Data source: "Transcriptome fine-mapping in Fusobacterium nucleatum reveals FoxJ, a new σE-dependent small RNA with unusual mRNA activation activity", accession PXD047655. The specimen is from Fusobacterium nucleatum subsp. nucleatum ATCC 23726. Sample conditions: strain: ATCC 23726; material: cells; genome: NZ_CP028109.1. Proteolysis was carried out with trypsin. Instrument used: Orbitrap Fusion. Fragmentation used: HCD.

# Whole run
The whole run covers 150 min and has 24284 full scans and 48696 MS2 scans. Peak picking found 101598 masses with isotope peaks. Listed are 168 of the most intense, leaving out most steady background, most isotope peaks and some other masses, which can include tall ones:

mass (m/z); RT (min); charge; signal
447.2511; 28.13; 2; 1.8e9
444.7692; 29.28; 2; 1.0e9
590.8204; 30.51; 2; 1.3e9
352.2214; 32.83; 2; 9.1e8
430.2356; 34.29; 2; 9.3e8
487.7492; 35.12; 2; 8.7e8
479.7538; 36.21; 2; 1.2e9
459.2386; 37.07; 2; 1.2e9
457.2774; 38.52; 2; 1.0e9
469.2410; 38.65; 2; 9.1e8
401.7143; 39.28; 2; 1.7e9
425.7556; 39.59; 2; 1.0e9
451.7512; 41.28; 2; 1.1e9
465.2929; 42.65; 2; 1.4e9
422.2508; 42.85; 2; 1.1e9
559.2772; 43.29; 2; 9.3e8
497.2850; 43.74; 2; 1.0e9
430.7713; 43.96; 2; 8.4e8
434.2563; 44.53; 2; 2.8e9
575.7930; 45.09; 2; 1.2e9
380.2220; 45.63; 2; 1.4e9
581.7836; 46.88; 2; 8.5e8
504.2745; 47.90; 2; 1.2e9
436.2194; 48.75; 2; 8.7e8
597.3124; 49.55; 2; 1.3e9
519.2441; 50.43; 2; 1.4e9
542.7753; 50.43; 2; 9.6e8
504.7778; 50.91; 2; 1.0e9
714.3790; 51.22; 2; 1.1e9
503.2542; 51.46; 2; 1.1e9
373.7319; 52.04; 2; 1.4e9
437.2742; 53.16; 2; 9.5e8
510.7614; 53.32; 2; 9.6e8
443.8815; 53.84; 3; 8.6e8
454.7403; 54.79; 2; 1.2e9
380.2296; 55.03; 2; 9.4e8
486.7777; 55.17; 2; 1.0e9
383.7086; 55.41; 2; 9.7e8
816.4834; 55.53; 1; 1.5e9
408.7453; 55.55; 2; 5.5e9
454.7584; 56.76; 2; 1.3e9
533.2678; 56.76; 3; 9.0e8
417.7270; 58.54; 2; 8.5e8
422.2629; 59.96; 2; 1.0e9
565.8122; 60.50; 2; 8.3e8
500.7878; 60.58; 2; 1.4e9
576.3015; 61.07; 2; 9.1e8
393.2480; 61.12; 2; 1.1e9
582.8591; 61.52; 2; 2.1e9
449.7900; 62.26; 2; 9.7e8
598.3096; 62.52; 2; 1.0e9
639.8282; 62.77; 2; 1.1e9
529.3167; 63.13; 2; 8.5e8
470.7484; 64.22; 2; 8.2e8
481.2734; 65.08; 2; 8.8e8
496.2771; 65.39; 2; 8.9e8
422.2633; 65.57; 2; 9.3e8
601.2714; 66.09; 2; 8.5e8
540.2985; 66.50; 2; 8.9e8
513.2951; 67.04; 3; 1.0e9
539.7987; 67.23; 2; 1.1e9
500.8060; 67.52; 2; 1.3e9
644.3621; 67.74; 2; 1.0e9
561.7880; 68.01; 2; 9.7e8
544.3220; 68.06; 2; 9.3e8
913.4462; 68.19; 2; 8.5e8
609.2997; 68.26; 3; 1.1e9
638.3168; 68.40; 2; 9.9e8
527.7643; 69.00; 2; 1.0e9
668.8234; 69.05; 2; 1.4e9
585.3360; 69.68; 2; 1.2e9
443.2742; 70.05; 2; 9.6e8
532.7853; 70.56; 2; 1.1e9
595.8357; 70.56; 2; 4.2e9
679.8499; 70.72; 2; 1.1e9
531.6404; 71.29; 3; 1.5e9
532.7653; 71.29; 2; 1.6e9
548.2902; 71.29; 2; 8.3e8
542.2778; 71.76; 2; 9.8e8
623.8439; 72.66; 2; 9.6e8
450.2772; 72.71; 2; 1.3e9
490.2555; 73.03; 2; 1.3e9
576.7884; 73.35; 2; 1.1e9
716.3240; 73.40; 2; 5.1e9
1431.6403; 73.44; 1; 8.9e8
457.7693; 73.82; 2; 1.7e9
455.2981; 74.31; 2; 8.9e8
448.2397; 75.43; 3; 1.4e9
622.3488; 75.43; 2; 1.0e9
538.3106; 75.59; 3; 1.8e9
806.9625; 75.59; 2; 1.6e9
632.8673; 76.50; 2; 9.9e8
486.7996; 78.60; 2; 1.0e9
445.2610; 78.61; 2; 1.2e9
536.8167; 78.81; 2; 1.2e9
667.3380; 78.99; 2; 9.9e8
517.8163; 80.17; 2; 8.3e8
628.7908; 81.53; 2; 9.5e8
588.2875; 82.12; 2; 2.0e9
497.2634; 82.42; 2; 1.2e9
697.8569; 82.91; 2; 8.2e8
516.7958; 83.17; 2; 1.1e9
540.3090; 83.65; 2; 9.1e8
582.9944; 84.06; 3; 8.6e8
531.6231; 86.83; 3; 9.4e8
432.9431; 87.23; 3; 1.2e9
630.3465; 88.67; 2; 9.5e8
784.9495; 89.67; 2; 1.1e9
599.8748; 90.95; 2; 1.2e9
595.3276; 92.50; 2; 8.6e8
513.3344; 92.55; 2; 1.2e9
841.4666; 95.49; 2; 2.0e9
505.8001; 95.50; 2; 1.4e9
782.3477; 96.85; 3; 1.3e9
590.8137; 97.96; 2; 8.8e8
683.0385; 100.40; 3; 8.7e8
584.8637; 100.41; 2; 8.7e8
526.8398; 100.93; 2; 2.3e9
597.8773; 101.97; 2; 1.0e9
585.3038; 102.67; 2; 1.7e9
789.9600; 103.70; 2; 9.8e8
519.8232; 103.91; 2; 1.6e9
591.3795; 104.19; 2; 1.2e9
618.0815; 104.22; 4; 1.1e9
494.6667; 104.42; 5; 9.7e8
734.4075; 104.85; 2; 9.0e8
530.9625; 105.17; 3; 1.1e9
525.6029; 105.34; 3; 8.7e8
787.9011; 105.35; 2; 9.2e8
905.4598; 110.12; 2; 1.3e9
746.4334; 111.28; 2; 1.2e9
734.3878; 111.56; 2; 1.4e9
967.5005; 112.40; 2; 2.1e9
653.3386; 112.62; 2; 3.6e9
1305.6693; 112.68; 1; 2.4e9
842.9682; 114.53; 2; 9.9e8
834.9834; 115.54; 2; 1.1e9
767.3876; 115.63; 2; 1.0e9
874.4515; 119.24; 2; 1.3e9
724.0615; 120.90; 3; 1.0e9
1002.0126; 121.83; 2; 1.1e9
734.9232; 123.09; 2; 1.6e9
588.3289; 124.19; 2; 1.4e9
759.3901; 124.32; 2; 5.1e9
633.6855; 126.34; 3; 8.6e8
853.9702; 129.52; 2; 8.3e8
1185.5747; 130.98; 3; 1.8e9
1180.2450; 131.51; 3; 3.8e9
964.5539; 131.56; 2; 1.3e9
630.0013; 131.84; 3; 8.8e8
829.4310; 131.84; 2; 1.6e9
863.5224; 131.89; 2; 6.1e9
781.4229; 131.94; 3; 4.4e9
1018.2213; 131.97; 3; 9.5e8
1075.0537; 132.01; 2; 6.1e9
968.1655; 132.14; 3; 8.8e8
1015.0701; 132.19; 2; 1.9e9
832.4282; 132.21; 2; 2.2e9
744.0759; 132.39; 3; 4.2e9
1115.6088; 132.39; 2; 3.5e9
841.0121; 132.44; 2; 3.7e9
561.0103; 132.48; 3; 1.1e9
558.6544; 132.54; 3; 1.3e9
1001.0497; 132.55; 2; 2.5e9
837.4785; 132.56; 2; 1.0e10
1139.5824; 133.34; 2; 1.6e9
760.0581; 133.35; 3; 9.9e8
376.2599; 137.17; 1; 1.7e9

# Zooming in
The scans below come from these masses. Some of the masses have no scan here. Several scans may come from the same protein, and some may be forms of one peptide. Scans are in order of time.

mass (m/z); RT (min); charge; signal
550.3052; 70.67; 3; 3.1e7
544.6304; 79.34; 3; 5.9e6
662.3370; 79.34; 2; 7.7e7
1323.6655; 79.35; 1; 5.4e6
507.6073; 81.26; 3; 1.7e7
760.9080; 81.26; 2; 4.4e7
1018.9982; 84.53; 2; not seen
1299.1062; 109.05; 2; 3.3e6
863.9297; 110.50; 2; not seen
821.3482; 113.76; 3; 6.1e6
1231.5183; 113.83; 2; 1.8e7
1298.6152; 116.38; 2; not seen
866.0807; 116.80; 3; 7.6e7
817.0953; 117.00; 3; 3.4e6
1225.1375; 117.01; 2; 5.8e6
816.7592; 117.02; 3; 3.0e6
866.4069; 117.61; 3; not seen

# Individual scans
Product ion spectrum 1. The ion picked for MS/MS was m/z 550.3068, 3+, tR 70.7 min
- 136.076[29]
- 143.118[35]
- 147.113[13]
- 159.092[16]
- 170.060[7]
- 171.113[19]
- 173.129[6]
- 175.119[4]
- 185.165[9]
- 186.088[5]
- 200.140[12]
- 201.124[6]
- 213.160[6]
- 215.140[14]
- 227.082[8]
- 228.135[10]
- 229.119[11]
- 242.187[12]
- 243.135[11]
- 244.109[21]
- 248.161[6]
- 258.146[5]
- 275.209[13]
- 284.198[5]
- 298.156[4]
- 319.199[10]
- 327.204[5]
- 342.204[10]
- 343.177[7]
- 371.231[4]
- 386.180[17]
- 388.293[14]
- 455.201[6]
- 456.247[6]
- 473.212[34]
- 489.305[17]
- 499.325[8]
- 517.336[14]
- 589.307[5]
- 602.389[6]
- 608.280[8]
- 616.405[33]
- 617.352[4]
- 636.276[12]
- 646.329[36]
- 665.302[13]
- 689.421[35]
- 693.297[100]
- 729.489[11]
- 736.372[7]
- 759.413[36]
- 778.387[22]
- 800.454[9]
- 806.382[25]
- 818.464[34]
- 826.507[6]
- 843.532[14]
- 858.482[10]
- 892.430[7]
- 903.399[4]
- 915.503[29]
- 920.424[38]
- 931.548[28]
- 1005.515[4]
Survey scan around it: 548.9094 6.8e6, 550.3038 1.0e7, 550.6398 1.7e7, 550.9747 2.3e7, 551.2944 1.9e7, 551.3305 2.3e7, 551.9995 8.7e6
Leading candidate: RNDSYGLNIVELKK
Reliability: secure
Peak assignments:
- 136.076[29] imm Y
- 143.118[35] ?
- 147.113[13] y1
- 159.092[16] ?
- 170.060[7] ?
- 171.113[19] ?
- 173.129[6] ?
- 175.119[4] ?
- 185.165[9] ?
- 186.088[5] ?
- 200.140[12] ?
- 201.124[6] ?
- 213.160[6] ?
- 215.140[14] ?
- 227.082[8] ?
- 228.135[10] ?
- 229.119[11] ?
- 242.187[12] ?
- 243.135[11] ?
- 244.109[21] ?
- 248.161[6] ?
- 258.146[5] ?
- 275.209[13] y2
- 284.198[5] ?
- 298.156[4] ?
- 319.199[10] ?
- 327.204[5] internal-NIV
- 342.204[10] internal-IVE
- 343.177[7] ?
- 371.231[4] internal-ELK
- 386.180[17] b3
- 388.293[14] y3
- 455.201[6] b4-H2O
- 456.247[6] internal-NIVE
- 473.212[34] b4
- 489.305[17] ?
- 499.325[8] y4-H2O
- 517.336[14] y4
- 589.307[5] ?
- 602.389[6] ?
- 608.280[8] a5
- 616.405[33] y5
- 617.352[4] ?
- 636.276[12] b5
- 646.329[36] ?
- 665.302[13] a6
- 689.421[35] ?
- 693.297[100] b6
- 729.489[11] y6
- 736.372[7] ?
- 759.413[36] ?
- 778.387[22] a7
- 800.454[9] ?
- 806.382[25] b7
- 818.464[34] ?
- 826.507[6] y7-NH3
- 843.532[14] y7
- 858.482[10] ?
- 892.430[7] a8
- 903.399[4] b8-NH3
- 915.503[29] ?
- 920.424[38] b8
- 931.548[28] ?
- 1005.515[4] ?
Another precursor seems to contribute: WGVLGNSNVR [z=2] - 175.119 -> y1; 244.109 -> b2; 343.177 -> b3; 589.307 -> y5; 646.329 -> y6; 759.413 -> y7; 858.482 -> y8; 915.503 -> y9

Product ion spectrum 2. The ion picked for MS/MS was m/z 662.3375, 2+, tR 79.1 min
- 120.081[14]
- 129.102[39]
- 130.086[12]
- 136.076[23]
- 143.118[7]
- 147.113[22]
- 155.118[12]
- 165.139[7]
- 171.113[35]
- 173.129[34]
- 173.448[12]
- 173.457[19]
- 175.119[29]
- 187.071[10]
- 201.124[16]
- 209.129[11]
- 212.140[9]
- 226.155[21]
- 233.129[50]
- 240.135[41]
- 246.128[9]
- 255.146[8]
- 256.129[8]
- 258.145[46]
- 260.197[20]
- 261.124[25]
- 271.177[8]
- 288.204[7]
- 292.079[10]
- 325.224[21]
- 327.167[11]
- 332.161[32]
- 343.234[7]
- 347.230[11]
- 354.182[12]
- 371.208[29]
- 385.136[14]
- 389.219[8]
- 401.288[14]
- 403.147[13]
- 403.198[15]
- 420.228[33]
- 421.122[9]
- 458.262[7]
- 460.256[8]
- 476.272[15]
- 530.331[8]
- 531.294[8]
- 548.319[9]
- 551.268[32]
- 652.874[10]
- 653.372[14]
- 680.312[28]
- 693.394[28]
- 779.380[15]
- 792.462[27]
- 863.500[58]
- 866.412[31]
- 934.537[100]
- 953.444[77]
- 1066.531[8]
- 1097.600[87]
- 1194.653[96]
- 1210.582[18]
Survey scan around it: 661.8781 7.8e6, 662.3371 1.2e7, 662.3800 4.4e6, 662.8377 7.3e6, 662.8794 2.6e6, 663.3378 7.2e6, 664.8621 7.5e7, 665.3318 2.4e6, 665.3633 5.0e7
Leading candidate: IGSISSVEMC[Carbamidomethyl]IK
Reliability: secure
Peak assignments:
- 120.081[14] ?
- 129.102[39] y1-H2O
- 130.086[12] y1-NH3
- 136.076[23] ?
- 143.118[7] a2
- 147.113[22] y1
- 155.118[12] ?
- 165.139[7] ?
- 171.113[35] b2
- 173.129[34] ?
- 173.448[12] ?
- 173.457[19] ?
- 175.119[29] ?
- 187.071[10] ?
- 201.124[16] ?
- 209.129[11] ?
- 212.140[9] ?
- 226.155[21] ?
- 233.129[50] ?
- 240.135[41] b3-H2O
- 246.128[9] ?
- 255.146[8] ?
- 256.129[8] ?
- 258.145[46] b3
- 260.197[20] y2
- 261.124[25] ?
- 271.177[8] ?
- 288.204[7] ?
- 292.079[10] ?
- 325.224[21] ?
- 327.167[11] ?
- 332.161[32] ?
- 343.234[7] ?
- 347.230[11] ?
- 354.182[12] ?
- 371.208[29] ?
- 385.136[14] ?
- 389.219[8] ?
- 401.288[14] ?
- 403.147[13] ?
- 403.198[15] y3-NH3
- 420.228[33] y3
- 421.122[9] internal-EMC[Carbamidomethyl]
- 458.262[7] b5
- 460.256[8] ?
- 476.272[15] ?
- 530.331[8] ?
- 531.294[8] ?
- 548.319[9] ?
- 551.268[32] y4
- 652.874[10] ?
- 653.372[14] ?
- 680.312[28] y5
- 693.394[28] ?
- 779.380[15] y6
- 792.462[27] ?
- 863.500[58] ?
- 866.412[31] y7
- 934.537[100] ?
- 953.444[77] y8
- 1066.531[8] y9
- 1097.600[87] ?
- 1194.653[96] ?
- 1210.582[18] y11

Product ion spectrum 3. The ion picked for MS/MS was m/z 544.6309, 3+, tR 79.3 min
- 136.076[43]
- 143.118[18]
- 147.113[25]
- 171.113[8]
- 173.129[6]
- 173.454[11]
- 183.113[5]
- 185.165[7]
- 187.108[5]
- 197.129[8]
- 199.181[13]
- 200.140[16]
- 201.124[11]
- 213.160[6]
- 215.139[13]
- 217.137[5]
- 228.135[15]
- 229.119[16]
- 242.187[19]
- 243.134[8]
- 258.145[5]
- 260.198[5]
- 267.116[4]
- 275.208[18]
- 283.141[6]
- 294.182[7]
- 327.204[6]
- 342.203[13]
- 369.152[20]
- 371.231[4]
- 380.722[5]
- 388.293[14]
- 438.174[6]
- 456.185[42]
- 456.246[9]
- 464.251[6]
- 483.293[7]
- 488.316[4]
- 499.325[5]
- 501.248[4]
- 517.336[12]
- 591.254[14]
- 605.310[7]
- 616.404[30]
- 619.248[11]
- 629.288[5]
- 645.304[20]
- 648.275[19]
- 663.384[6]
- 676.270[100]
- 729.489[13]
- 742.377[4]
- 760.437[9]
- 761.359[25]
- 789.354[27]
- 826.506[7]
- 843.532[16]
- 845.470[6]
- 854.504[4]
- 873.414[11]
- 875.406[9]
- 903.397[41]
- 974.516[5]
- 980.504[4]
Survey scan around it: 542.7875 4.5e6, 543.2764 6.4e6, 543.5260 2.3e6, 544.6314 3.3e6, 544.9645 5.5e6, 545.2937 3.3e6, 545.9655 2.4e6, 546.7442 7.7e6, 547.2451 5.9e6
Relative to scan 1, the neutral mass is about 17.03 Da lighter. The peaks in common include scan 1's y1, y2, y3, y4, y5, y6 and y7. Moved by the same mass: scan 1's b3 to 369.152, b4 to 456.185, b5 to 619.248, b6 to 676.270, b7 to 789.354.
Leading candidate: RN[Ammonia-loss]DSYGLNIVELKK
Reliability: favoured
Peak assignments:
- 136.076[43] imm Y
- 143.118[18] internal-GL-CO
- 147.113[25] y1
- 171.113[8] internal-GL
- 173.129[6] ?
- 173.454[11] ?
- 183.113[5] ?
- 185.165[7] internal-IV-CO
- 187.108[5] ?
- 197.129[8] ?
- 199.181[13] ?
- 200.140[16] internal-LN-CO
- 201.124[11] internal-VE-CO
- 213.160[6] internal-IV
- 215.139[13] internal-EL-CO
- 217.137[5] ?
- 228.135[15] internal-LN
- 229.119[16] internal-VE
- 242.187[19] internal-LK
- 243.134[8] internal-EL
- 258.145[5] ?
- 260.198[5] ?
- 267.116[4] ?
- 275.208[18] y2
- 283.141[6] ?
- 294.182[7] ?
- 327.204[6] internal-NIV
- 342.203[13] internal-IVE
- 369.152[20] b3
- 371.231[4] internal-ELK
- 380.722[5] ?
- 388.293[14] y3
- 438.174[6] b4-H2O
- 456.185[42] b4
- 456.246[9] internal-NIVE
- 464.251[6] ?
- 483.293[7] ?
- 488.316[4] ?
- 499.325[5] y4-H2O
- 501.248[4] ?
- 517.336[12] y4
- 591.254[14] a5
- 605.310[7] ?
- 616.404[30] y5
- 619.248[11] b5
- 629.288[5] ?
- 645.304[20] ?
- 648.275[19] a6
- 663.384[6] ?
- 676.270[100] b6
- 729.489[13] y6
- 742.377[4] ?
- 760.437[9] ?
- 761.359[25] a7
- 789.354[27] b7
- 826.506[7] y7-NH3
- 843.532[16] y7
- 845.470[6] ?
- 854.504[4] ?
- 873.414[11] ?
- 875.406[9] a8
- 903.397[41] b8
- 974.516[5] ?
- 980.504[4] ?

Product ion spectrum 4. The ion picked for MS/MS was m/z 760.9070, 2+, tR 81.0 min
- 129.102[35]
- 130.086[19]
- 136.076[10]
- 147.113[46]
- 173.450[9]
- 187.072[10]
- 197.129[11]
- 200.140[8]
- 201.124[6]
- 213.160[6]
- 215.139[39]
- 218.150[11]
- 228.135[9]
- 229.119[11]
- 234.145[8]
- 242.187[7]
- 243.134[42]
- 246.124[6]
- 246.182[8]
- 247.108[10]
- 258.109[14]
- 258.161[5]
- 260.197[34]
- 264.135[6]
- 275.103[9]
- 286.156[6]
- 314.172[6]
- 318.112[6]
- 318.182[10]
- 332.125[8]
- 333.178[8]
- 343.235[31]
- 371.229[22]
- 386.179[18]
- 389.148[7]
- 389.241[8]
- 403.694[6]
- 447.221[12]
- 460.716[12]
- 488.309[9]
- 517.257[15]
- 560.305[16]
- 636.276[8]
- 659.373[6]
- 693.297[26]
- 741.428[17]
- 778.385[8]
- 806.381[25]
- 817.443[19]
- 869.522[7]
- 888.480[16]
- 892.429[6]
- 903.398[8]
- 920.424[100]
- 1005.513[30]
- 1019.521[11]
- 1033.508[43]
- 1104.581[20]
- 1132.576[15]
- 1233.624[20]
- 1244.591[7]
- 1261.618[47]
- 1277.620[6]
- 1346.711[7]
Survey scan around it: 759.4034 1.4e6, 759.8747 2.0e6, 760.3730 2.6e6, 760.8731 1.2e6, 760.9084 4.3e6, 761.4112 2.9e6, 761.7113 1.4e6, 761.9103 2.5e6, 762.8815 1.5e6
Compared with scan 1, this peptide measures about 128.10 Da lighter. Shared peaks include scan 1's b3, b5, b6, b7, b8 and y1. Shifted by that mass: scan 1's y3 to 260.197 (y2 here), y4 to 389.241 (y3 here), y5 to 488.309 (y4 here).
Leading candidate: RNDSYGLNIVELK
Reliability: secure
Peak assignments:
- 129.102[35] y1-H2O
- 130.086[19] y1-NH3
- 136.076[10] imm Y
- 147.113[46] y1
- 173.450[9] ?
- 187.072[10] ?
- 197.129[11] ?
- 200.140[8] internal-LN-CO
- 201.124[6] internal-VE-CO
- 213.160[6] internal-IV
- 215.139[39] internal-EL-CO
- 218.150[11] ?
- 228.135[9] internal-LN
- 229.119[11] internal-VE
- 234.145[8] ?
- 242.187[7] y2-H2O
- 243.134[42] internal-EL
- 246.124[6] ?
- 246.182[8] ?
- 247.108[10] ?
- 258.109[14] ?
- 258.161[5] ?
- 260.197[34] y2
- 264.135[6] ?
- 275.103[9] ?
- 286.156[6] ?
- 314.172[6] ?
- 318.112[6] ?
- 318.182[10] ?
- 332.125[8] ?
- 333.178[8] ?
- 343.235[31] ?
- 371.229[22] y3-H2O
- 386.179[18] b3
- 389.148[7] ?
- 389.241[8] y3
- 403.694[6] b7(2+)
- 447.221[12] ?
- 460.716[12] b8(2+)
- 488.309[9] y4
- 517.257[15] b9(2+)
- 560.305[16] ?
- 636.276[8] b5
- 659.373[6] ?
- 693.297[26] b6
- 741.428[17] ?
- 778.385[8] a7
- 806.381[25] b7
- 817.443[19] ?
- 869.522[7] ?
- 888.480[16] ?
- 892.429[6] a8
- 903.398[8] b8-NH3
- 920.424[100] b8
- 1005.513[30] a9
- 1019.521[11] ?
- 1033.508[43] b9
- 1104.581[20] a10
- 1132.576[15] b10
- 1233.624[20] a11
- 1244.591[7] b11-NH3
- 1261.618[47] b11
- 1277.620[6] ?
- 1346.711[7] ?

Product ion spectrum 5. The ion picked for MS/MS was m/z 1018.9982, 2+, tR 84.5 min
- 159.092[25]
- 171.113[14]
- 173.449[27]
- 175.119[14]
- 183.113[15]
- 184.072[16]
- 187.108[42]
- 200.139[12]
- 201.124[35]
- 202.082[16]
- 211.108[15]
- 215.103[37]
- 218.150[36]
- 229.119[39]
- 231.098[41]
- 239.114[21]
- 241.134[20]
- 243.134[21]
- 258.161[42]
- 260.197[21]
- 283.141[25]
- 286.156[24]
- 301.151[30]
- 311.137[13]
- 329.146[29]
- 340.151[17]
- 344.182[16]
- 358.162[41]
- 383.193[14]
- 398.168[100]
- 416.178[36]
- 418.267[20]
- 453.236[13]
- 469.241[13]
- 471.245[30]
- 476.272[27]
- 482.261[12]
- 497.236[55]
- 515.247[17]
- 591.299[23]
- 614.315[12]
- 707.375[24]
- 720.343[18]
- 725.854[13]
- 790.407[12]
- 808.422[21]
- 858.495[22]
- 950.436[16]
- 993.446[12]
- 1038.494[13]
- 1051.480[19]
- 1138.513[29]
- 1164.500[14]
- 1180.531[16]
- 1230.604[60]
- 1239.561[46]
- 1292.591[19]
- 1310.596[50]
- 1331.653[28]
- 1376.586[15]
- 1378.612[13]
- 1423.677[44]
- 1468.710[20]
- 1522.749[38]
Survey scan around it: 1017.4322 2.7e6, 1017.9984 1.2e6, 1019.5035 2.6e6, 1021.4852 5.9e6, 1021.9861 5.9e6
Leading candidate: DVNSVVLATSTTEEDSELK
Reliability: secure
Peak assignments:
- 159.092[25] ?
- 171.113[14] ?
- 173.449[27] ?
- 175.119[14] ?
- 183.113[15] ?
- 184.072[16] internal-NS-H2O
- 187.108[42] a2
- 200.139[12] ?
- 201.124[35] ?
- 202.082[16] internal-NS
- 211.108[15] ?
- 215.103[37] b2
- 218.150[36] ?
- 229.119[39] ?
- 231.098[41] internal-TE
- 239.114[21] ?
- 241.134[20] ?
- 243.134[21] internal-EL
- 258.161[42] ?
- 260.197[21] y2
- 283.141[25] ?
- 286.156[24] ?
- 301.151[30] a3
- 311.137[13] b3-H2O
- 329.146[29] b3
- 340.151[17] ?
- 344.182[16] ?
- 358.162[41] ?
- 383.193[14] ?
- 398.168[100] b4-H2O
- 416.178[36] b4
- 418.267[20] ?
- 453.236[13] ?
- 469.241[13] ?
- 471.245[30] ?
- 476.272[27] y4
- 482.261[12] ?
- 497.236[55] b5-H2O
- 515.247[17] b5
- 591.299[23] y5
- 614.315[12] b6
- 707.375[24] ?
- 720.343[18] y6
- 725.854[13] ?
- 790.407[12] ?
- 808.422[21] ?
- 858.495[22] ?
- 950.436[16] y8
- 993.446[12] ?
- 1038.494[13] ?
- 1051.480[19] y9
- 1138.513[29] y10
- 1164.500[14] ?
- 1180.531[16] ?
- 1230.604[60] ?
- 1239.561[46] y11
- 1292.591[19] y12-H2O
- 1310.596[50] y12
- 1331.653[28] ?
- 1376.586[15] ?
- 1378.612[13] ?
- 1423.677[44] y13
- 1468.710[20] ?
- 1522.749[38] y14

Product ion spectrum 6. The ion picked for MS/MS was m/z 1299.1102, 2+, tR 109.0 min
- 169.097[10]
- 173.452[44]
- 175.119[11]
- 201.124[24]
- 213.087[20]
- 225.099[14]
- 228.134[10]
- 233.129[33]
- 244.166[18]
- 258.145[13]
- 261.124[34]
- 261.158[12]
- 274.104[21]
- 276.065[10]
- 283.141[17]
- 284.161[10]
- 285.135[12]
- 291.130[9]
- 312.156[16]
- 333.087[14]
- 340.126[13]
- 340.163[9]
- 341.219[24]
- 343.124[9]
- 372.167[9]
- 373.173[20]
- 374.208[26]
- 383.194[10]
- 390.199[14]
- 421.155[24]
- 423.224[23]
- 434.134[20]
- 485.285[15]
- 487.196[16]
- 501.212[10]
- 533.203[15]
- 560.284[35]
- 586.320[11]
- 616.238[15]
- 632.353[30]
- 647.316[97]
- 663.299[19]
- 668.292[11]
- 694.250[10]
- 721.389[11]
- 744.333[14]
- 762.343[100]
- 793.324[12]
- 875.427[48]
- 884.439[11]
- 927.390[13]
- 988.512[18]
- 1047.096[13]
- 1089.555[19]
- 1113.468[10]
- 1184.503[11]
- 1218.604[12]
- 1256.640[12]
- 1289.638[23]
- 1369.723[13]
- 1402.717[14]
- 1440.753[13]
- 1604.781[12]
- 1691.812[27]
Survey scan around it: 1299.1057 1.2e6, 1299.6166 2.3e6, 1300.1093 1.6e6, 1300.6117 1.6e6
Leading candidate: VTGDC[Carbamidomethyl]PYLSSDIAETILN[Deamidated]SHFEK
Reliability: secure
Peak assignments:
- 169.097[10] ?
- 173.452[44] ?
- 175.119[11] ?
- 201.124[24] b2
- 213.087[20] ?
- 225.099[14] internal-SH
- 228.134[10] ?
- 233.129[33] internal-PY-CO
- 244.166[18] ?
- 258.145[13] b3
- 261.124[34] internal-PY
- 261.158[12] ?
- 274.104[21] internal-TGD
- 276.065[10] internal-DC[Carbamidomethyl]
- 283.141[17] ?
- 284.161[10] ?
- 285.135[12] internal-HF
- 291.130[9] ?
- 312.156[16] ?
- 333.087[14] internal-GDC[Carbamidomethyl]
- 340.126[13] internal-N[Deamidated]SH
- 340.163[9] ?
- 341.219[24] ?
- 343.124[9] ?
- 372.167[9] internal-SHF
- 373.173[20] b4
- 374.208[26] internal-PYL
- 383.194[10] ?
- 390.199[14] ?
- 421.155[24] internal-C[Carbamidomethyl]PY
- 423.224[23] y3
- 434.134[20] internal-TGDC[Carbamidomethyl]
- 485.285[15] ?
- 487.196[16] internal-N[Deamidated]SHF
- 501.212[10] internal-SHFE
- 533.203[15] b5
- 560.284[35] y4
- 586.320[11] ?
- 616.238[15] ?
- 632.353[30] ?
- 647.316[97] y5
- 663.299[19] internal-PYLSSD
- 668.292[11] ?
- 694.250[10] ?
- 721.389[11] ?
- 744.333[14] y6-H2O
- 762.343[100] y6
- 793.324[12] b7
- 875.427[48] y7
- 884.439[11] ?
- 927.390[13] ?
- 988.512[18] y8
- 1047.096[13] ?
- 1089.555[19] y9
- 1113.468[10] ?
- 1184.503[11] ?
- 1218.604[12] y10
- 1256.640[12] ?
- 1289.638[23] y11
- 1369.723[13] ?
- 1402.717[14] y12
- 1440.753[13] ?
- 1604.781[12] y14
- 1691.812[27] y15

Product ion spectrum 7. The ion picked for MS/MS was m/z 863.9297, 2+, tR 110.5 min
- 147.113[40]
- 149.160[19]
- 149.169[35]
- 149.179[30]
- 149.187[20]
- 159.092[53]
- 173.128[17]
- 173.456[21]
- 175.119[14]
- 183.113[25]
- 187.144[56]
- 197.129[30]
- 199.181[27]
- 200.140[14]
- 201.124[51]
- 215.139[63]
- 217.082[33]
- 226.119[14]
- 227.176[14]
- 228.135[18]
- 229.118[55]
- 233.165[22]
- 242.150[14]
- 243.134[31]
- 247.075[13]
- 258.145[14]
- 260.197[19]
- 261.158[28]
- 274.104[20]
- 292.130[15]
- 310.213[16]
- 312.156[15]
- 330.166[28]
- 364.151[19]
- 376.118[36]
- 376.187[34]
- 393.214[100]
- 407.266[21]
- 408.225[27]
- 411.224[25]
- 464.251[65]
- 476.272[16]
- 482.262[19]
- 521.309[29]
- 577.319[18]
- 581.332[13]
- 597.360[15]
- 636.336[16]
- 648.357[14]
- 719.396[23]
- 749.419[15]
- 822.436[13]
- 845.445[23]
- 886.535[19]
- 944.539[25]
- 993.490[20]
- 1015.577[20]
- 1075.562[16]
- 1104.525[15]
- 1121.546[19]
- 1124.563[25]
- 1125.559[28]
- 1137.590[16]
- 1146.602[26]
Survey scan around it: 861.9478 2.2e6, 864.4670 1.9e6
Leading candidate: LTLDYQEDLDLFNK
Reliability: secure
Peak assignments:
- 147.113[40] y1
- 149.160[19] ?
- 149.169[35] ?
- 149.179[30] ?
- 149.187[20] ?
- 159.092[53] ?
- 173.128[17] ?
- 173.456[21] ?
- 175.119[14] ?
- 183.113[25] ?
- 187.144[56] a2
- 197.129[30] b2-H2O
- 199.181[27] ?
- 200.140[14] ?
- 201.124[51] ?
- 215.139[63] b2
- 217.082[33] ?
- 226.119[14] ?
- 227.176[14] ?
- 228.135[18] ?
- 229.118[55] ?
- 233.165[22] ?
- 242.150[14] ?
- 243.134[31] ?
- 247.075[13] ?
- 258.145[14] ?
- 260.197[19] ?
- 261.158[28] y2
- 274.104[20] ?
- 292.130[15] ?
- 310.213[16] b3-H2O
- 312.156[15] internal-TLD-H2O
- 330.166[28] internal-TLD
- 364.151[19] ?
- 376.118[36] ?
- 376.187[34] internal-DLF
- 393.214[100] ?
- 407.266[21] ?
- 408.225[27] y3
- 411.224[25] ?
- 464.251[65] ?
- 476.272[16] ?
- 482.262[19] ?
- 521.309[29] y4
- 577.319[18] ?
- 581.332[13] ?
- 597.360[15] ?
- 636.336[16] y5
- 648.357[14] ?
- 719.396[23] ?
- 749.419[15] y6
- 822.436[13] ?
- 845.445[23] ?
- 886.535[19] ?
- 944.539[25] ?
- 993.490[20] y8
- 1015.577[20] ?
- 1075.562[16] ?
- 1104.525[15] y9-NH3
- 1121.546[19] y9
- 1124.563[25] ?
- 1125.559[28] ?
- 1137.590[16] ?
- 1146.602[26] ?

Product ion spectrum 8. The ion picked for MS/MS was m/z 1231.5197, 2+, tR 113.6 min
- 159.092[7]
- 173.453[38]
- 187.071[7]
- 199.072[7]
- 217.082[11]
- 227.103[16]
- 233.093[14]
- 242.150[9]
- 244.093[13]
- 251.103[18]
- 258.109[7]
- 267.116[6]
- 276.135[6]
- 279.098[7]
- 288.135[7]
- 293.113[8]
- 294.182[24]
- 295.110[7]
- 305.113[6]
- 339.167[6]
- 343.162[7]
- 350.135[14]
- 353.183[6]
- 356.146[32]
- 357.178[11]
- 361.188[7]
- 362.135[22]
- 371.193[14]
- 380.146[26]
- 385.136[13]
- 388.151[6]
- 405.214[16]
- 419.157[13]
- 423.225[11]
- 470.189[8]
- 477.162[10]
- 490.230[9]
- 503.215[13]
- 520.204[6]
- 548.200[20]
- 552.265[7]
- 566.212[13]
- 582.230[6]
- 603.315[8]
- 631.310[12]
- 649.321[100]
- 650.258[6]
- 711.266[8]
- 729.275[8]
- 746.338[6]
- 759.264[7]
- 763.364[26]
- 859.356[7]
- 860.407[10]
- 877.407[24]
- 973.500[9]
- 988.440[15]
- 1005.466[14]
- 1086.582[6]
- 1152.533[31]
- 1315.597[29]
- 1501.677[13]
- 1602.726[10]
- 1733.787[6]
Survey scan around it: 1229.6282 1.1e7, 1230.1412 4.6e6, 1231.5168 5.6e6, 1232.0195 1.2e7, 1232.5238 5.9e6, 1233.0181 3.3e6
Leading candidate: ADYSEYMTWYFQNNPEEFK
Reliability: secure
Peak assignments:
- 159.092[7] imm W
- 173.453[38] ?
- 187.071[7] b2
- 199.072[7] internal-SE-H2O
- 217.082[11] internal-SE
- 227.103[16] internal-PE
- 233.093[14] internal-YS-H2O
- 242.150[9] ?
- 244.093[13] ?
- 251.103[18] internal-YS
- 258.109[7] ?
- 267.116[6] internal-YM-CO
- 276.135[6] internal-FQ
- 279.098[7] internal-DY
- 288.135[7] internal-TW
- 293.113[8] internal-EY
- 294.182[24] y2
- 295.110[7] internal-YM
- 305.113[6] ?
- 339.167[6] ?
- 343.162[7] ?
- 350.135[14] b3
- 353.183[6] ?
- 356.146[32] internal-PEE
- 357.178[11] ?
- 361.188[7] ?
- 362.135[22] internal-YSE-H2O
- 371.193[14] ?
- 380.146[26] internal-YSE
- 385.136[13] ?
- 388.151[6] ?
- 405.214[16] y3-H2O
- 419.157[13] b4-H2O
- 423.225[11] y3
- 470.189[8] internal-NPEE
- 477.162[10] ?
- 490.230[9] ?
- 503.215[13] internal-PEEF
- 520.204[6] ?
- 548.200[20] b5-H2O
- 552.265[7] y4
- 566.212[13] b5
- 582.230[6] ?
- 603.315[8] ?
- 631.310[12] y5-H2O
- 649.321[100] y5
- 650.258[6] ?
- 711.266[8] b6-H2O
- 729.275[8] b6
- 746.338[6] y6-NH3
- 759.264[7] ?
- 763.364[26] y6
- 859.356[7] ?
- 860.407[10] ?
- 877.407[24] y7
- 973.500[9] ?
- 988.440[15] y8-NH3
- 1005.466[14] y8
- 1086.582[6] ?
- 1152.533[31] y9
- 1315.597[29] y10
- 1501.677[13] y11
- 1602.726[10] y12
- 1733.787[6] ?

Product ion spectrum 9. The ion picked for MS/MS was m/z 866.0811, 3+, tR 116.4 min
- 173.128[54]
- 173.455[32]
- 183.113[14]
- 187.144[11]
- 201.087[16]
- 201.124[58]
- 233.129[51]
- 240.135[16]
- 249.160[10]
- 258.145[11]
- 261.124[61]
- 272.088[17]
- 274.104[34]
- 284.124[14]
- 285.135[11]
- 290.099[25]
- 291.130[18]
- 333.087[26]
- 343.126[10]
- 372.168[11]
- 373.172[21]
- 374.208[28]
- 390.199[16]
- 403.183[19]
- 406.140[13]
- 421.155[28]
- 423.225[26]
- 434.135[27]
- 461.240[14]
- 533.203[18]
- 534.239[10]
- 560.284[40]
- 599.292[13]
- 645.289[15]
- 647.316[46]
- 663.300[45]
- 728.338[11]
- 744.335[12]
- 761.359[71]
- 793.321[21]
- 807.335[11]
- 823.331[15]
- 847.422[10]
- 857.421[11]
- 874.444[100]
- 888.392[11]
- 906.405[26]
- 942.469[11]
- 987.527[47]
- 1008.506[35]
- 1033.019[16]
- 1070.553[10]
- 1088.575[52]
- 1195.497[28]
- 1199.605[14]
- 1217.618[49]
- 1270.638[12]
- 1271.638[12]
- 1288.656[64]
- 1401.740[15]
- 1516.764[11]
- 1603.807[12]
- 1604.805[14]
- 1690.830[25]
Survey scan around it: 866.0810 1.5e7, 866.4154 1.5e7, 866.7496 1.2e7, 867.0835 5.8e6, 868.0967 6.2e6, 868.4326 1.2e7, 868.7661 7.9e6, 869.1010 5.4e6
Relative to scan 6, the neutral mass is about 0.98 Da lighter. Recurring here: scan 6's b2, b3, b4, b5, b7, y3, y4 and y5. Shifted by that mass: scan 6's y6 to 761.359, y7 to 874.444, y8 to 987.527, y9 to 1088.575, y10 to 1217.618.
Leading candidate: VTGDC[Carbamidomethyl]PYLSSDIAETILNSHFEK
Reliability: secure
Peak assignments:
- 173.128[54] a2
- 173.455[32] ?
- 183.113[14] b2-H2O
- 187.144[11] ?
- 201.087[16] internal-AE
- 201.124[58] b2
- 233.129[51] internal-PY-CO
- 240.135[16] b3-H2O
- 249.160[10] ?
- 258.145[11] b3
- 261.124[61] internal-PY
- 272.088[17] internal-SSD-H2O
- 274.104[34] internal-TGD
- 284.124[14] ?
- 285.135[11] internal-HF
- 290.099[25] internal-SSD
- 291.130[18] ?
- 333.087[26] internal-GDC[Carbamidomethyl]
- 343.126[10] ?
- 372.168[11] internal-SHF
- 373.172[21] b4
- 374.208[28] internal-PYL
- 390.199[16] ?
- 403.183[19] internal-LSSD
- 406.140[13] ?
- 421.155[28] internal-C[Carbamidomethyl]PY
- 423.225[26] y3
- 434.135[27] internal-TGDC[Carbamidomethyl]
- 461.240[14] internal-PYLS
- 533.203[18] b5
- 534.239[10] internal-C[Carbamidomethyl]PYL
- 560.284[40] y4
- 599.292[13] ?
- 645.289[15] ?
- 647.316[46] y5
- 663.300[45] internal-PYLSSD
- 728.338[11] ?
- 744.335[12] y6-NH3
- 761.359[71] y6
- 793.321[21] b7
- 807.335[11] ?
- 823.331[15] ?
- 847.422[10] ?
- 857.421[11] y7-NH3
- 874.444[100] y7
- 888.392[11] b8-H2O
- 906.405[26] b8
- 942.469[11] ?
- 987.527[47] y8
- 1008.506[35] ?
- 1033.019[16] ?
- 1070.553[10] ?
- 1088.575[52] y9
- 1195.497[28] b11
- 1199.605[14] y10-H2O
- 1217.618[49] y10
- 1270.638[12] y11-H2O
- 1271.638[12] y11-NH3
- 1288.656[64] y11
- 1401.740[15] y12
- 1516.764[11] y13
- 1603.807[12] y14
- 1604.805[14] y14+i
- 1690.830[25] y15

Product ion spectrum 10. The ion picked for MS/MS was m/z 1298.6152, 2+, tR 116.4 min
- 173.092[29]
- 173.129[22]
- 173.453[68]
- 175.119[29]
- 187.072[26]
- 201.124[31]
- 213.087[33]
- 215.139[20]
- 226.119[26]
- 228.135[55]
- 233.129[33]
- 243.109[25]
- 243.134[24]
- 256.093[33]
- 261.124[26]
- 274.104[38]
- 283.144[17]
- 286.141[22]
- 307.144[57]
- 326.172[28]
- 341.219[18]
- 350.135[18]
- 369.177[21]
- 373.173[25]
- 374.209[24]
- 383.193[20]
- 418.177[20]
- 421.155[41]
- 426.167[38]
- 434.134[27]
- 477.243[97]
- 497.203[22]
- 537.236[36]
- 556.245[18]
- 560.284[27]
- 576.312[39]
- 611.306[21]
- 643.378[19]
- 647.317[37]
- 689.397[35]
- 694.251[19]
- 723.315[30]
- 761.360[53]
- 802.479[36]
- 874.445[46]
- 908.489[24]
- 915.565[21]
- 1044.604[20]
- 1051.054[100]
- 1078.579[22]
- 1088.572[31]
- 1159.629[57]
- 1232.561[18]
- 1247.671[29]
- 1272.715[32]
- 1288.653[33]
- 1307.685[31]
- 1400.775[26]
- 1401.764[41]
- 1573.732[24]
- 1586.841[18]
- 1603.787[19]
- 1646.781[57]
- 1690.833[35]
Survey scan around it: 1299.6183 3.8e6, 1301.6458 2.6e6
Same neutral mass as scan 9, at another charge and at about the same time. The peaks in common include that scan's y4, y5, y6, y7, y9, y11, y14 and y15.
Leading candidate: VTGDC[Carbamidomethyl]PYLSSDIAETILNSHFEK
Reliability: secure
Peak assignments:
- 173.092[29] ?
- 173.129[22] a2
- 173.453[68] ?
- 175.119[29] ?
- 187.072[26] ?
- 201.124[31] b2
- 213.087[33] ?
- 215.139[20] ?
- 226.119[26] ?
- 228.135[55] ?
- 233.129[33] ?
- 243.109[25] ?
- 243.134[24] ?
- 256.093[33] ?
- 261.124[26] ?
- 274.104[38] ?
- 283.144[17] ?
- 286.141[22] ?
- 307.144[57] ?
- 326.172[28] ?
- 341.219[18] ?
- 350.135[18] ?
- 369.177[21] ?
- 373.173[25] b4
- 374.209[24] ?
- 383.193[20] ?
- 418.177[20] ?
- 421.155[41] ?
- 426.167[38] ?
- 434.134[27] ?
- 477.243[97] ?
- 497.203[22] ?
- 537.236[36] ?
- 556.245[18] ?
- 560.284[27] y4
- 576.312[39] ?
- 611.306[21] ?
- 643.378[19] ?
- 647.317[37] y5
- 689.397[35] ?
- 694.251[19] ?
- 723.315[30] ?
- 761.360[53] y6
- 802.479[36] ?
- 874.445[46] y7
- 908.489[24] ?
- 915.565[21] ?
- 1044.604[20] ?
- 1051.054[100] ?
- 1078.579[22] ?
- 1088.572[31] y9
- 1159.629[57] ?
- 1232.561[18] ?
- 1247.671[29] ?
- 1272.715[32] ?
- 1288.653[33] y11
- 1307.685[31] ?
- 1400.775[26] ?
- 1401.764[41] ?
- 1573.732[24] ?
- 1586.841[18] ?
- 1603.787[19] y14
- 1646.781[57] ?
- 1690.833[35] y15

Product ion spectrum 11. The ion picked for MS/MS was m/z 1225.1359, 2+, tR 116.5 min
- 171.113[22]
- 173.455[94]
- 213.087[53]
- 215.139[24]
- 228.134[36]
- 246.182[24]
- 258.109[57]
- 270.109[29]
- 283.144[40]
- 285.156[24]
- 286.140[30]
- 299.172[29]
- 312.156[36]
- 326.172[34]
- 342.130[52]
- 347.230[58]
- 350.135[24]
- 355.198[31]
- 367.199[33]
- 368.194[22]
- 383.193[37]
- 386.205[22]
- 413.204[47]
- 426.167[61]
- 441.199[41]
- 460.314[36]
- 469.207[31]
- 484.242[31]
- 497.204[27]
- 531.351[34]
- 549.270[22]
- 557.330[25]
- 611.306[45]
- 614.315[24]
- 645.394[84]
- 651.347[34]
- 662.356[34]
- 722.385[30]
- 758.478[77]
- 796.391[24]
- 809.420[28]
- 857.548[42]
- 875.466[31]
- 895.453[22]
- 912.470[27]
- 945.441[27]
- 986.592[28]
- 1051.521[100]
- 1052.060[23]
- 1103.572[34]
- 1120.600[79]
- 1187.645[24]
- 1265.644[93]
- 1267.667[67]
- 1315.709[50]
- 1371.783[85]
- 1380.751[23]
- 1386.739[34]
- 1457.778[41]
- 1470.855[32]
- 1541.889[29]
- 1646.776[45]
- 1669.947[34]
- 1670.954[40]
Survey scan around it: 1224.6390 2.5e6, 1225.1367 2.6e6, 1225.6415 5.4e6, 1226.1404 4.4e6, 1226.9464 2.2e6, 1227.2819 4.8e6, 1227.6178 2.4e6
Leading candidate: GAEYSN[Deamidated]GVGAAVGTNLEVINALSLK picked at isotope +1
Reliability: probable
Peak assignments:
- 171.113[22] ?
- 173.455[94] ?
- 213.087[53] ?
- 215.139[24] ?
- 228.134[36] internal-VGA
- 246.182[24] ?
- 258.109[57] b3
- 270.109[29] ?
- 283.144[40] ?
- 285.156[24] internal-GVGA
- 286.140[30] ?
- 299.172[29] internal-INA
- 312.156[36] ?
- 326.172[34] ?
- 342.130[52] ?
- 347.230[58] y3
- 350.135[24] ?
- 355.198[31] ?
- 367.199[33] ?
- 368.194[22] ?
- 383.193[37] ?
- 386.205[22] internal-GTNL
- 413.204[47] ?
- 426.167[61] ?
- 441.199[41] ?
- 460.314[36] y4
- 469.207[31] ?
- 484.242[31] ?
- 497.204[27] ?
- 531.351[34] y5
- 549.270[22] ?
- 557.330[25] ?
- 611.306[45] ?
- 614.315[24] ?
- 645.394[84] y6
- 651.347[34] ?
- 662.356[34] ?
- 722.385[30] ?
- 758.478[77] y7
- 796.391[24] ?
- 809.420[28] ?
- 857.548[42] y8
- 875.466[31] ?
- 895.453[22] ?
- 912.470[27] ?
- 945.441[27] ?
- 986.592[28] y9
- 1051.521[100] ?
- 1052.060[23] ?
- 1103.572[34] ?
- 1120.600[79] ?
- 1187.645[24] ?
- 1265.644[93] ?
- 1267.667[67] ?
- 1315.709[50] ?
- 1371.783[85] y13
- 1380.751[23] ?
- 1386.739[34] ?
- 1457.778[41] ?
- 1470.855[32] y14
- 1541.889[29] y15
- 1646.776[45] ?
- 1669.947[34] y17
- 1670.954[40] y17+i

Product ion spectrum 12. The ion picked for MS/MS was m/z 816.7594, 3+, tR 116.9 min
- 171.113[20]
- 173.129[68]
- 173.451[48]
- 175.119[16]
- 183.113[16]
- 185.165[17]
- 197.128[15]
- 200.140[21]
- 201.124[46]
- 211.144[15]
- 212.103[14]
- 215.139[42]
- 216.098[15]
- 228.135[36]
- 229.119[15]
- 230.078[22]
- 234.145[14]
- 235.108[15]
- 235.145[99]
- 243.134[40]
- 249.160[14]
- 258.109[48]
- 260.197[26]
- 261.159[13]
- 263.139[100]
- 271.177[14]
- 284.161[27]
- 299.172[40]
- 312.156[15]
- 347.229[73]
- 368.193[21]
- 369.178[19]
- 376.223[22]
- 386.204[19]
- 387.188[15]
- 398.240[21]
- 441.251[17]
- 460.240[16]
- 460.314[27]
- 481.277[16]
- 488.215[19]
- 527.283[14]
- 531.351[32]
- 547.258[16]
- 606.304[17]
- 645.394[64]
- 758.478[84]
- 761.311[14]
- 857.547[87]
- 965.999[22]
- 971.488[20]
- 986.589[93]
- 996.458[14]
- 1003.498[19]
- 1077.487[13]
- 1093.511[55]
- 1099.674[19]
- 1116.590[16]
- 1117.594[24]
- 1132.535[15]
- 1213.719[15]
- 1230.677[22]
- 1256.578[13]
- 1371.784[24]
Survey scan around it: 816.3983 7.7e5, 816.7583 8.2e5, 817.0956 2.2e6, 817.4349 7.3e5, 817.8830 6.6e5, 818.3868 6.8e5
Leading candidate: GAEYSN[Deamidated]GVGAAVGTNLEVINALSLK
Reliability: probable
Peak assignments:
- 171.113[20] ?
- 173.129[68] ?
- 173.451[48] ?
- 175.119[16] ?
- 183.113[16] ?
- 185.165[17] ?
- 197.128[15] ?
- 200.140[21] ?
- 201.124[46] ?
- 211.144[15] ?
- 212.103[14] ?
- 215.139[42] ?
- 216.098[15] ?
- 228.135[36] internal-VGA
- 229.119[15] ?
- 230.078[22] ?
- 234.145[14] ?
- 235.108[15] ?
- 235.145[99] ?
- 243.134[40] ?
- 249.160[14] ?
- 258.109[48] b3
- 260.197[26] y2
- 261.159[13] ?
- 263.139[100] ?
- 271.177[14] ?
- 284.161[27] ?
- 299.172[40] internal-INA
- 312.156[15] ?
- 347.229[73] y3
- 368.193[21] ?
- 369.178[19] ?
- 376.223[22] ?
- 386.204[19] internal-GTNL
- 387.188[15] ?
- 398.240[21] internal-VINA
- 441.251[17] ?
- 460.240[16] ?
- 460.314[27] y4
- 481.277[16] ?
- 488.215[19] ?
- 527.283[14] ?
- 531.351[32] y5
- 547.258[16] ?
- 606.304[17] ?
- 645.394[64] y6
- 758.478[84] y7
- 761.311[14] b8-H2O
- 857.547[87] y8
- 965.999[22] ?
- 971.488[20] ?
- 986.589[93] y9
- 996.458[14] ?
- 1003.498[19] ?
- 1077.487[13] b12
- 1093.511[55] ?
- 1099.674[19] y10
- 1116.590[16] ?
- 1117.594[24] ?
- 1132.535[15] ?
- 1213.719[15] y11
- 1230.677[22] ?
- 1256.578[13] ?
- 1371.784[24] y13

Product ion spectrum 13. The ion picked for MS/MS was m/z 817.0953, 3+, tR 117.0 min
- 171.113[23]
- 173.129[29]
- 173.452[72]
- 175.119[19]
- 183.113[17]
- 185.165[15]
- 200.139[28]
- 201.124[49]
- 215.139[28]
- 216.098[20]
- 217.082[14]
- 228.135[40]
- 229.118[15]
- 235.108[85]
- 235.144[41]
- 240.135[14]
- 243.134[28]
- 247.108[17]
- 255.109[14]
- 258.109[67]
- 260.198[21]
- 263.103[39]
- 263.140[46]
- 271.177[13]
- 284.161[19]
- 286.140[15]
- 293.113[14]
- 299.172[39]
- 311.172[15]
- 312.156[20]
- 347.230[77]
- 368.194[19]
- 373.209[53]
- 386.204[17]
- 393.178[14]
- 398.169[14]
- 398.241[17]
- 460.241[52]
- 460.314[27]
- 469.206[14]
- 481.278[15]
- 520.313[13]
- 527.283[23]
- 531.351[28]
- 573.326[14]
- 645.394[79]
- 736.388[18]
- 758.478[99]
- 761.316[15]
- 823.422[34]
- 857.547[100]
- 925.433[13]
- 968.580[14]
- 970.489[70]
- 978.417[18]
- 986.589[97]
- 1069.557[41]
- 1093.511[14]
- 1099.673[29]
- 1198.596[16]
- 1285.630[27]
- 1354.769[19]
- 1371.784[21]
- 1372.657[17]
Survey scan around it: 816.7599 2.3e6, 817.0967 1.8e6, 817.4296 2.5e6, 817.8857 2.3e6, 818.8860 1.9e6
Leading candidate: GAEYSN[Deamidated]GVGAAVGTNLEVINALSLK picked at isotope +1
Reliability: probable
Peak assignments:
- 171.113[23] ?
- 173.129[29] ?
- 173.452[72] ?
- 175.119[19] ?
- 183.113[17] ?
- 185.165[15] ?
- 200.139[28] ?
- 201.124[49] ?
- 215.139[28] ?
- 216.098[20] ?
- 217.082[14] ?
- 228.135[40] internal-VGA
- 229.118[15] ?
- 235.108[85] ?
- 235.144[41] ?
- 240.135[14] ?
- 243.134[28] ?
- 247.108[17] ?
- 255.109[14] ?
- 258.109[67] b3
- 260.198[21] y2
- 263.103[39] ?
- 263.140[46] ?
- 271.177[13] ?
- 284.161[19] ?
- 286.140[15] ?
- 293.113[14] ?
- 299.172[39] internal-INA
- 311.172[15] ?
- 312.156[20] ?
- 347.230[77] y3
- 368.194[19] ?
- 373.209[53] ?
- 386.204[17] internal-GTNL
- 393.178[14] ?
- 398.169[14] ?
- 398.241[17] internal-VINA
- 460.241[52] ?
- 460.314[27] y4
- 469.206[14] ?
- 481.278[15] ?
- 520.313[13] ?
- 527.283[23] ?
- 531.351[28] y5
- 573.326[14] ?
- 645.394[79] y6
- 736.388[18] ?
- 758.478[99] y7
- 761.316[15] b8-H2O
- 823.422[34] ?
- 857.547[100] y8
- 925.433[13] ?
- 968.580[14] y9-H2O
- 970.489[70] ?
- 978.417[18] b11
- 986.589[97] y9
- 1069.557[41] ?
- 1093.511[14] ?
- 1099.673[29] y10
- 1198.596[16] ?
- 1285.630[27] ?
- 1354.769[19] y13-NH3
- 1371.784[21] y13
- 1372.657[17] ?

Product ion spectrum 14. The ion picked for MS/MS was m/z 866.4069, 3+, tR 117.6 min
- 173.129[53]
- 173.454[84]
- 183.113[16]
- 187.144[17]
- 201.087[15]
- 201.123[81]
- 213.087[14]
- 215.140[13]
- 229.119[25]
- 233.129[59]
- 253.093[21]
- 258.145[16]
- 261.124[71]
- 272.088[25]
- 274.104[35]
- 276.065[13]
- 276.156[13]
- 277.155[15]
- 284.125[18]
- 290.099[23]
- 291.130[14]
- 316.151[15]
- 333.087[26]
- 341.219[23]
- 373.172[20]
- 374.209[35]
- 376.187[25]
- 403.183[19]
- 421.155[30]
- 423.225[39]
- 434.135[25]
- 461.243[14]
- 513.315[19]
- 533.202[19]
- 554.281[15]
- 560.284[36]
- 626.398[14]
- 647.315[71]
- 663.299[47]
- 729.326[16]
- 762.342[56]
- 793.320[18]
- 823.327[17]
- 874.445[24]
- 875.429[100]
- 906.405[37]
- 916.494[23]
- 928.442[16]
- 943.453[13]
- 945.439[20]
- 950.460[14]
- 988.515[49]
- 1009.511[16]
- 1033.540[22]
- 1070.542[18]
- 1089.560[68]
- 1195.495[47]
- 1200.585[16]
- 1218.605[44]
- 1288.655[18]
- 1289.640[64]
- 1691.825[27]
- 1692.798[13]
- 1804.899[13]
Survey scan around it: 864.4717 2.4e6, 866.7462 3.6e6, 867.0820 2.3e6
The same neutral mass as scan 6, in a different charge state, but 9 min later. Shared peaks include that scan's y5, y6, y7, y8, y9, y10, y11 and y15.
Leading candidate: VTGDC[Carbamidomethyl]PYLSSDIAETILN[Deamidated]SHFEK
Reliability: secure
Peak assignments:
- 173.129[53] a2
- 173.454[84] ?
- 183.113[16] b2-H2O
- 187.144[17] internal-TI-CO
- 201.087[15] internal-AE
- 201.123[81] b2
- 213.087[14] ?
- 215.140[13] internal-TI
- 229.119[25] internal-DI
- 233.129[59] internal-PY-CO
- 253.093[21] ?
- 258.145[16] b3
- 261.124[71] internal-PY
- 272.088[25] internal-SSD-H2O
- 274.104[35] internal-TGD
- 276.065[13] internal-DC[Carbamidomethyl]
- 276.156[13] y2
- 277.155[15] internal-YL
- 284.125[18] ?
- 290.099[23] internal-SSD
- 291.130[14] ?
- 316.151[15] internal-SDI
- 333.087[26] internal-GDC[Carbamidomethyl]
- 341.219[23] ?
- 373.172[20] b4
- 374.209[35] internal-PYL
- 376.187[25] ?
- 403.183[19] internal-LSSD
- 421.155[30] internal-C[Carbamidomethyl]PY
- 423.225[39] y3
- 434.135[25] internal-TGDC[Carbamidomethyl]
- 461.243[14] internal-PYLS
- 513.315[19] ?
- 533.202[19] b5
- 554.281[15] ?
- 560.284[36] y4
- 626.398[14] ?
- 647.315[71] y5
- 663.299[47] internal-PYLSSD
- 729.326[16] ?
- 762.342[56] y6
- 793.320[18] b7
- 823.327[17] ?
- 874.445[24] ?
- 875.429[100] y7
- 906.405[37] b8
- 916.494[23] ?
- 928.442[16] ?
- 943.453[13] ?
- 945.439[20] ?
- 950.460[14] ?
- 988.515[49] y8
- 1009.511[16] ?
- 1033.540[22] ?
- 1070.542[18] ?
- 1089.560[68] y9
- 1195.495[47] b11
- 1200.585[16] y10-H2O
- 1218.605[44] y10
- 1288.655[18] ?
- 1289.640[64] y11
- 1691.825[27] y15
- 1692.798[13] ?
- 1804.899[13] y16

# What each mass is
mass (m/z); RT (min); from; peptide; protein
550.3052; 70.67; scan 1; RNDSYGLNIVELKK; spsF
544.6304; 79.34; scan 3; RN[Ammonia-loss]DSYGLNIVELKK (uncertain); spsF, if the peptide is right
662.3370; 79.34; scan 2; IGSISSVEMC[Carbamidomethyl]IK; spsF
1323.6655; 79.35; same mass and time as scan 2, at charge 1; IGSISSVEMC[Carbamidomethyl]IK; spsF
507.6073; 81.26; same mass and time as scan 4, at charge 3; RNDSYGLNIVELK; spsF
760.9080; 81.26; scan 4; RNDSYGLNIVELK; spsF
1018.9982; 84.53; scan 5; DVNSVVLATSTTEEDSELK; spsF
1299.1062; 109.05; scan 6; VTGDC[Carbamidomethyl]PYLSSDIAETILN[Deamidated]SHFEK; spsF
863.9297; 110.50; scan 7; LTLDYQEDLDLFNK; spsF
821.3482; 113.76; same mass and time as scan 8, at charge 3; ADYSEYMTWYFQNNPEEFK; spsF
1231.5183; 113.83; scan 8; ADYSEYMTWYFQNNPEEFK; spsF
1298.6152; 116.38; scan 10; VTGDC[Carbamidomethyl]PYLSSDIAETILNSHFEK; spsF
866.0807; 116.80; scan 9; VTGDC[Carbamidomethyl]PYLSSDIAETILNSHFEK; spsF
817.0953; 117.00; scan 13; GAEYSN[Deamidated]GVGAAVGTNLEVINALSLK picked at isotope +1; spsF
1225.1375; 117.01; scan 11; GAEYSN[Deamidated]GVGAAVGTNLEVINALSLK picked at isotope +1; spsF
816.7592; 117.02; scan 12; GAEYSN[Deamidated]GVGAAVGTNLEVINALSLK; spsF
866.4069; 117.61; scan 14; VTGDC[Carbamidomethyl]PYLSSDIAETILN[Deamidated]SHFEK; spsF

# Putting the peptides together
- Scans 1, 2, 4, 5, 6, 7, 8, 9, 10, 11, 12, 13 and 14: 8 peptides of Cytidylyltransferase (spsF, D5RFG0). These scans cover residues 299-312, 361-372, 379-397, 434-481, 490-508 and 524-537 of its 595 residues. Scan 3 may belong here too.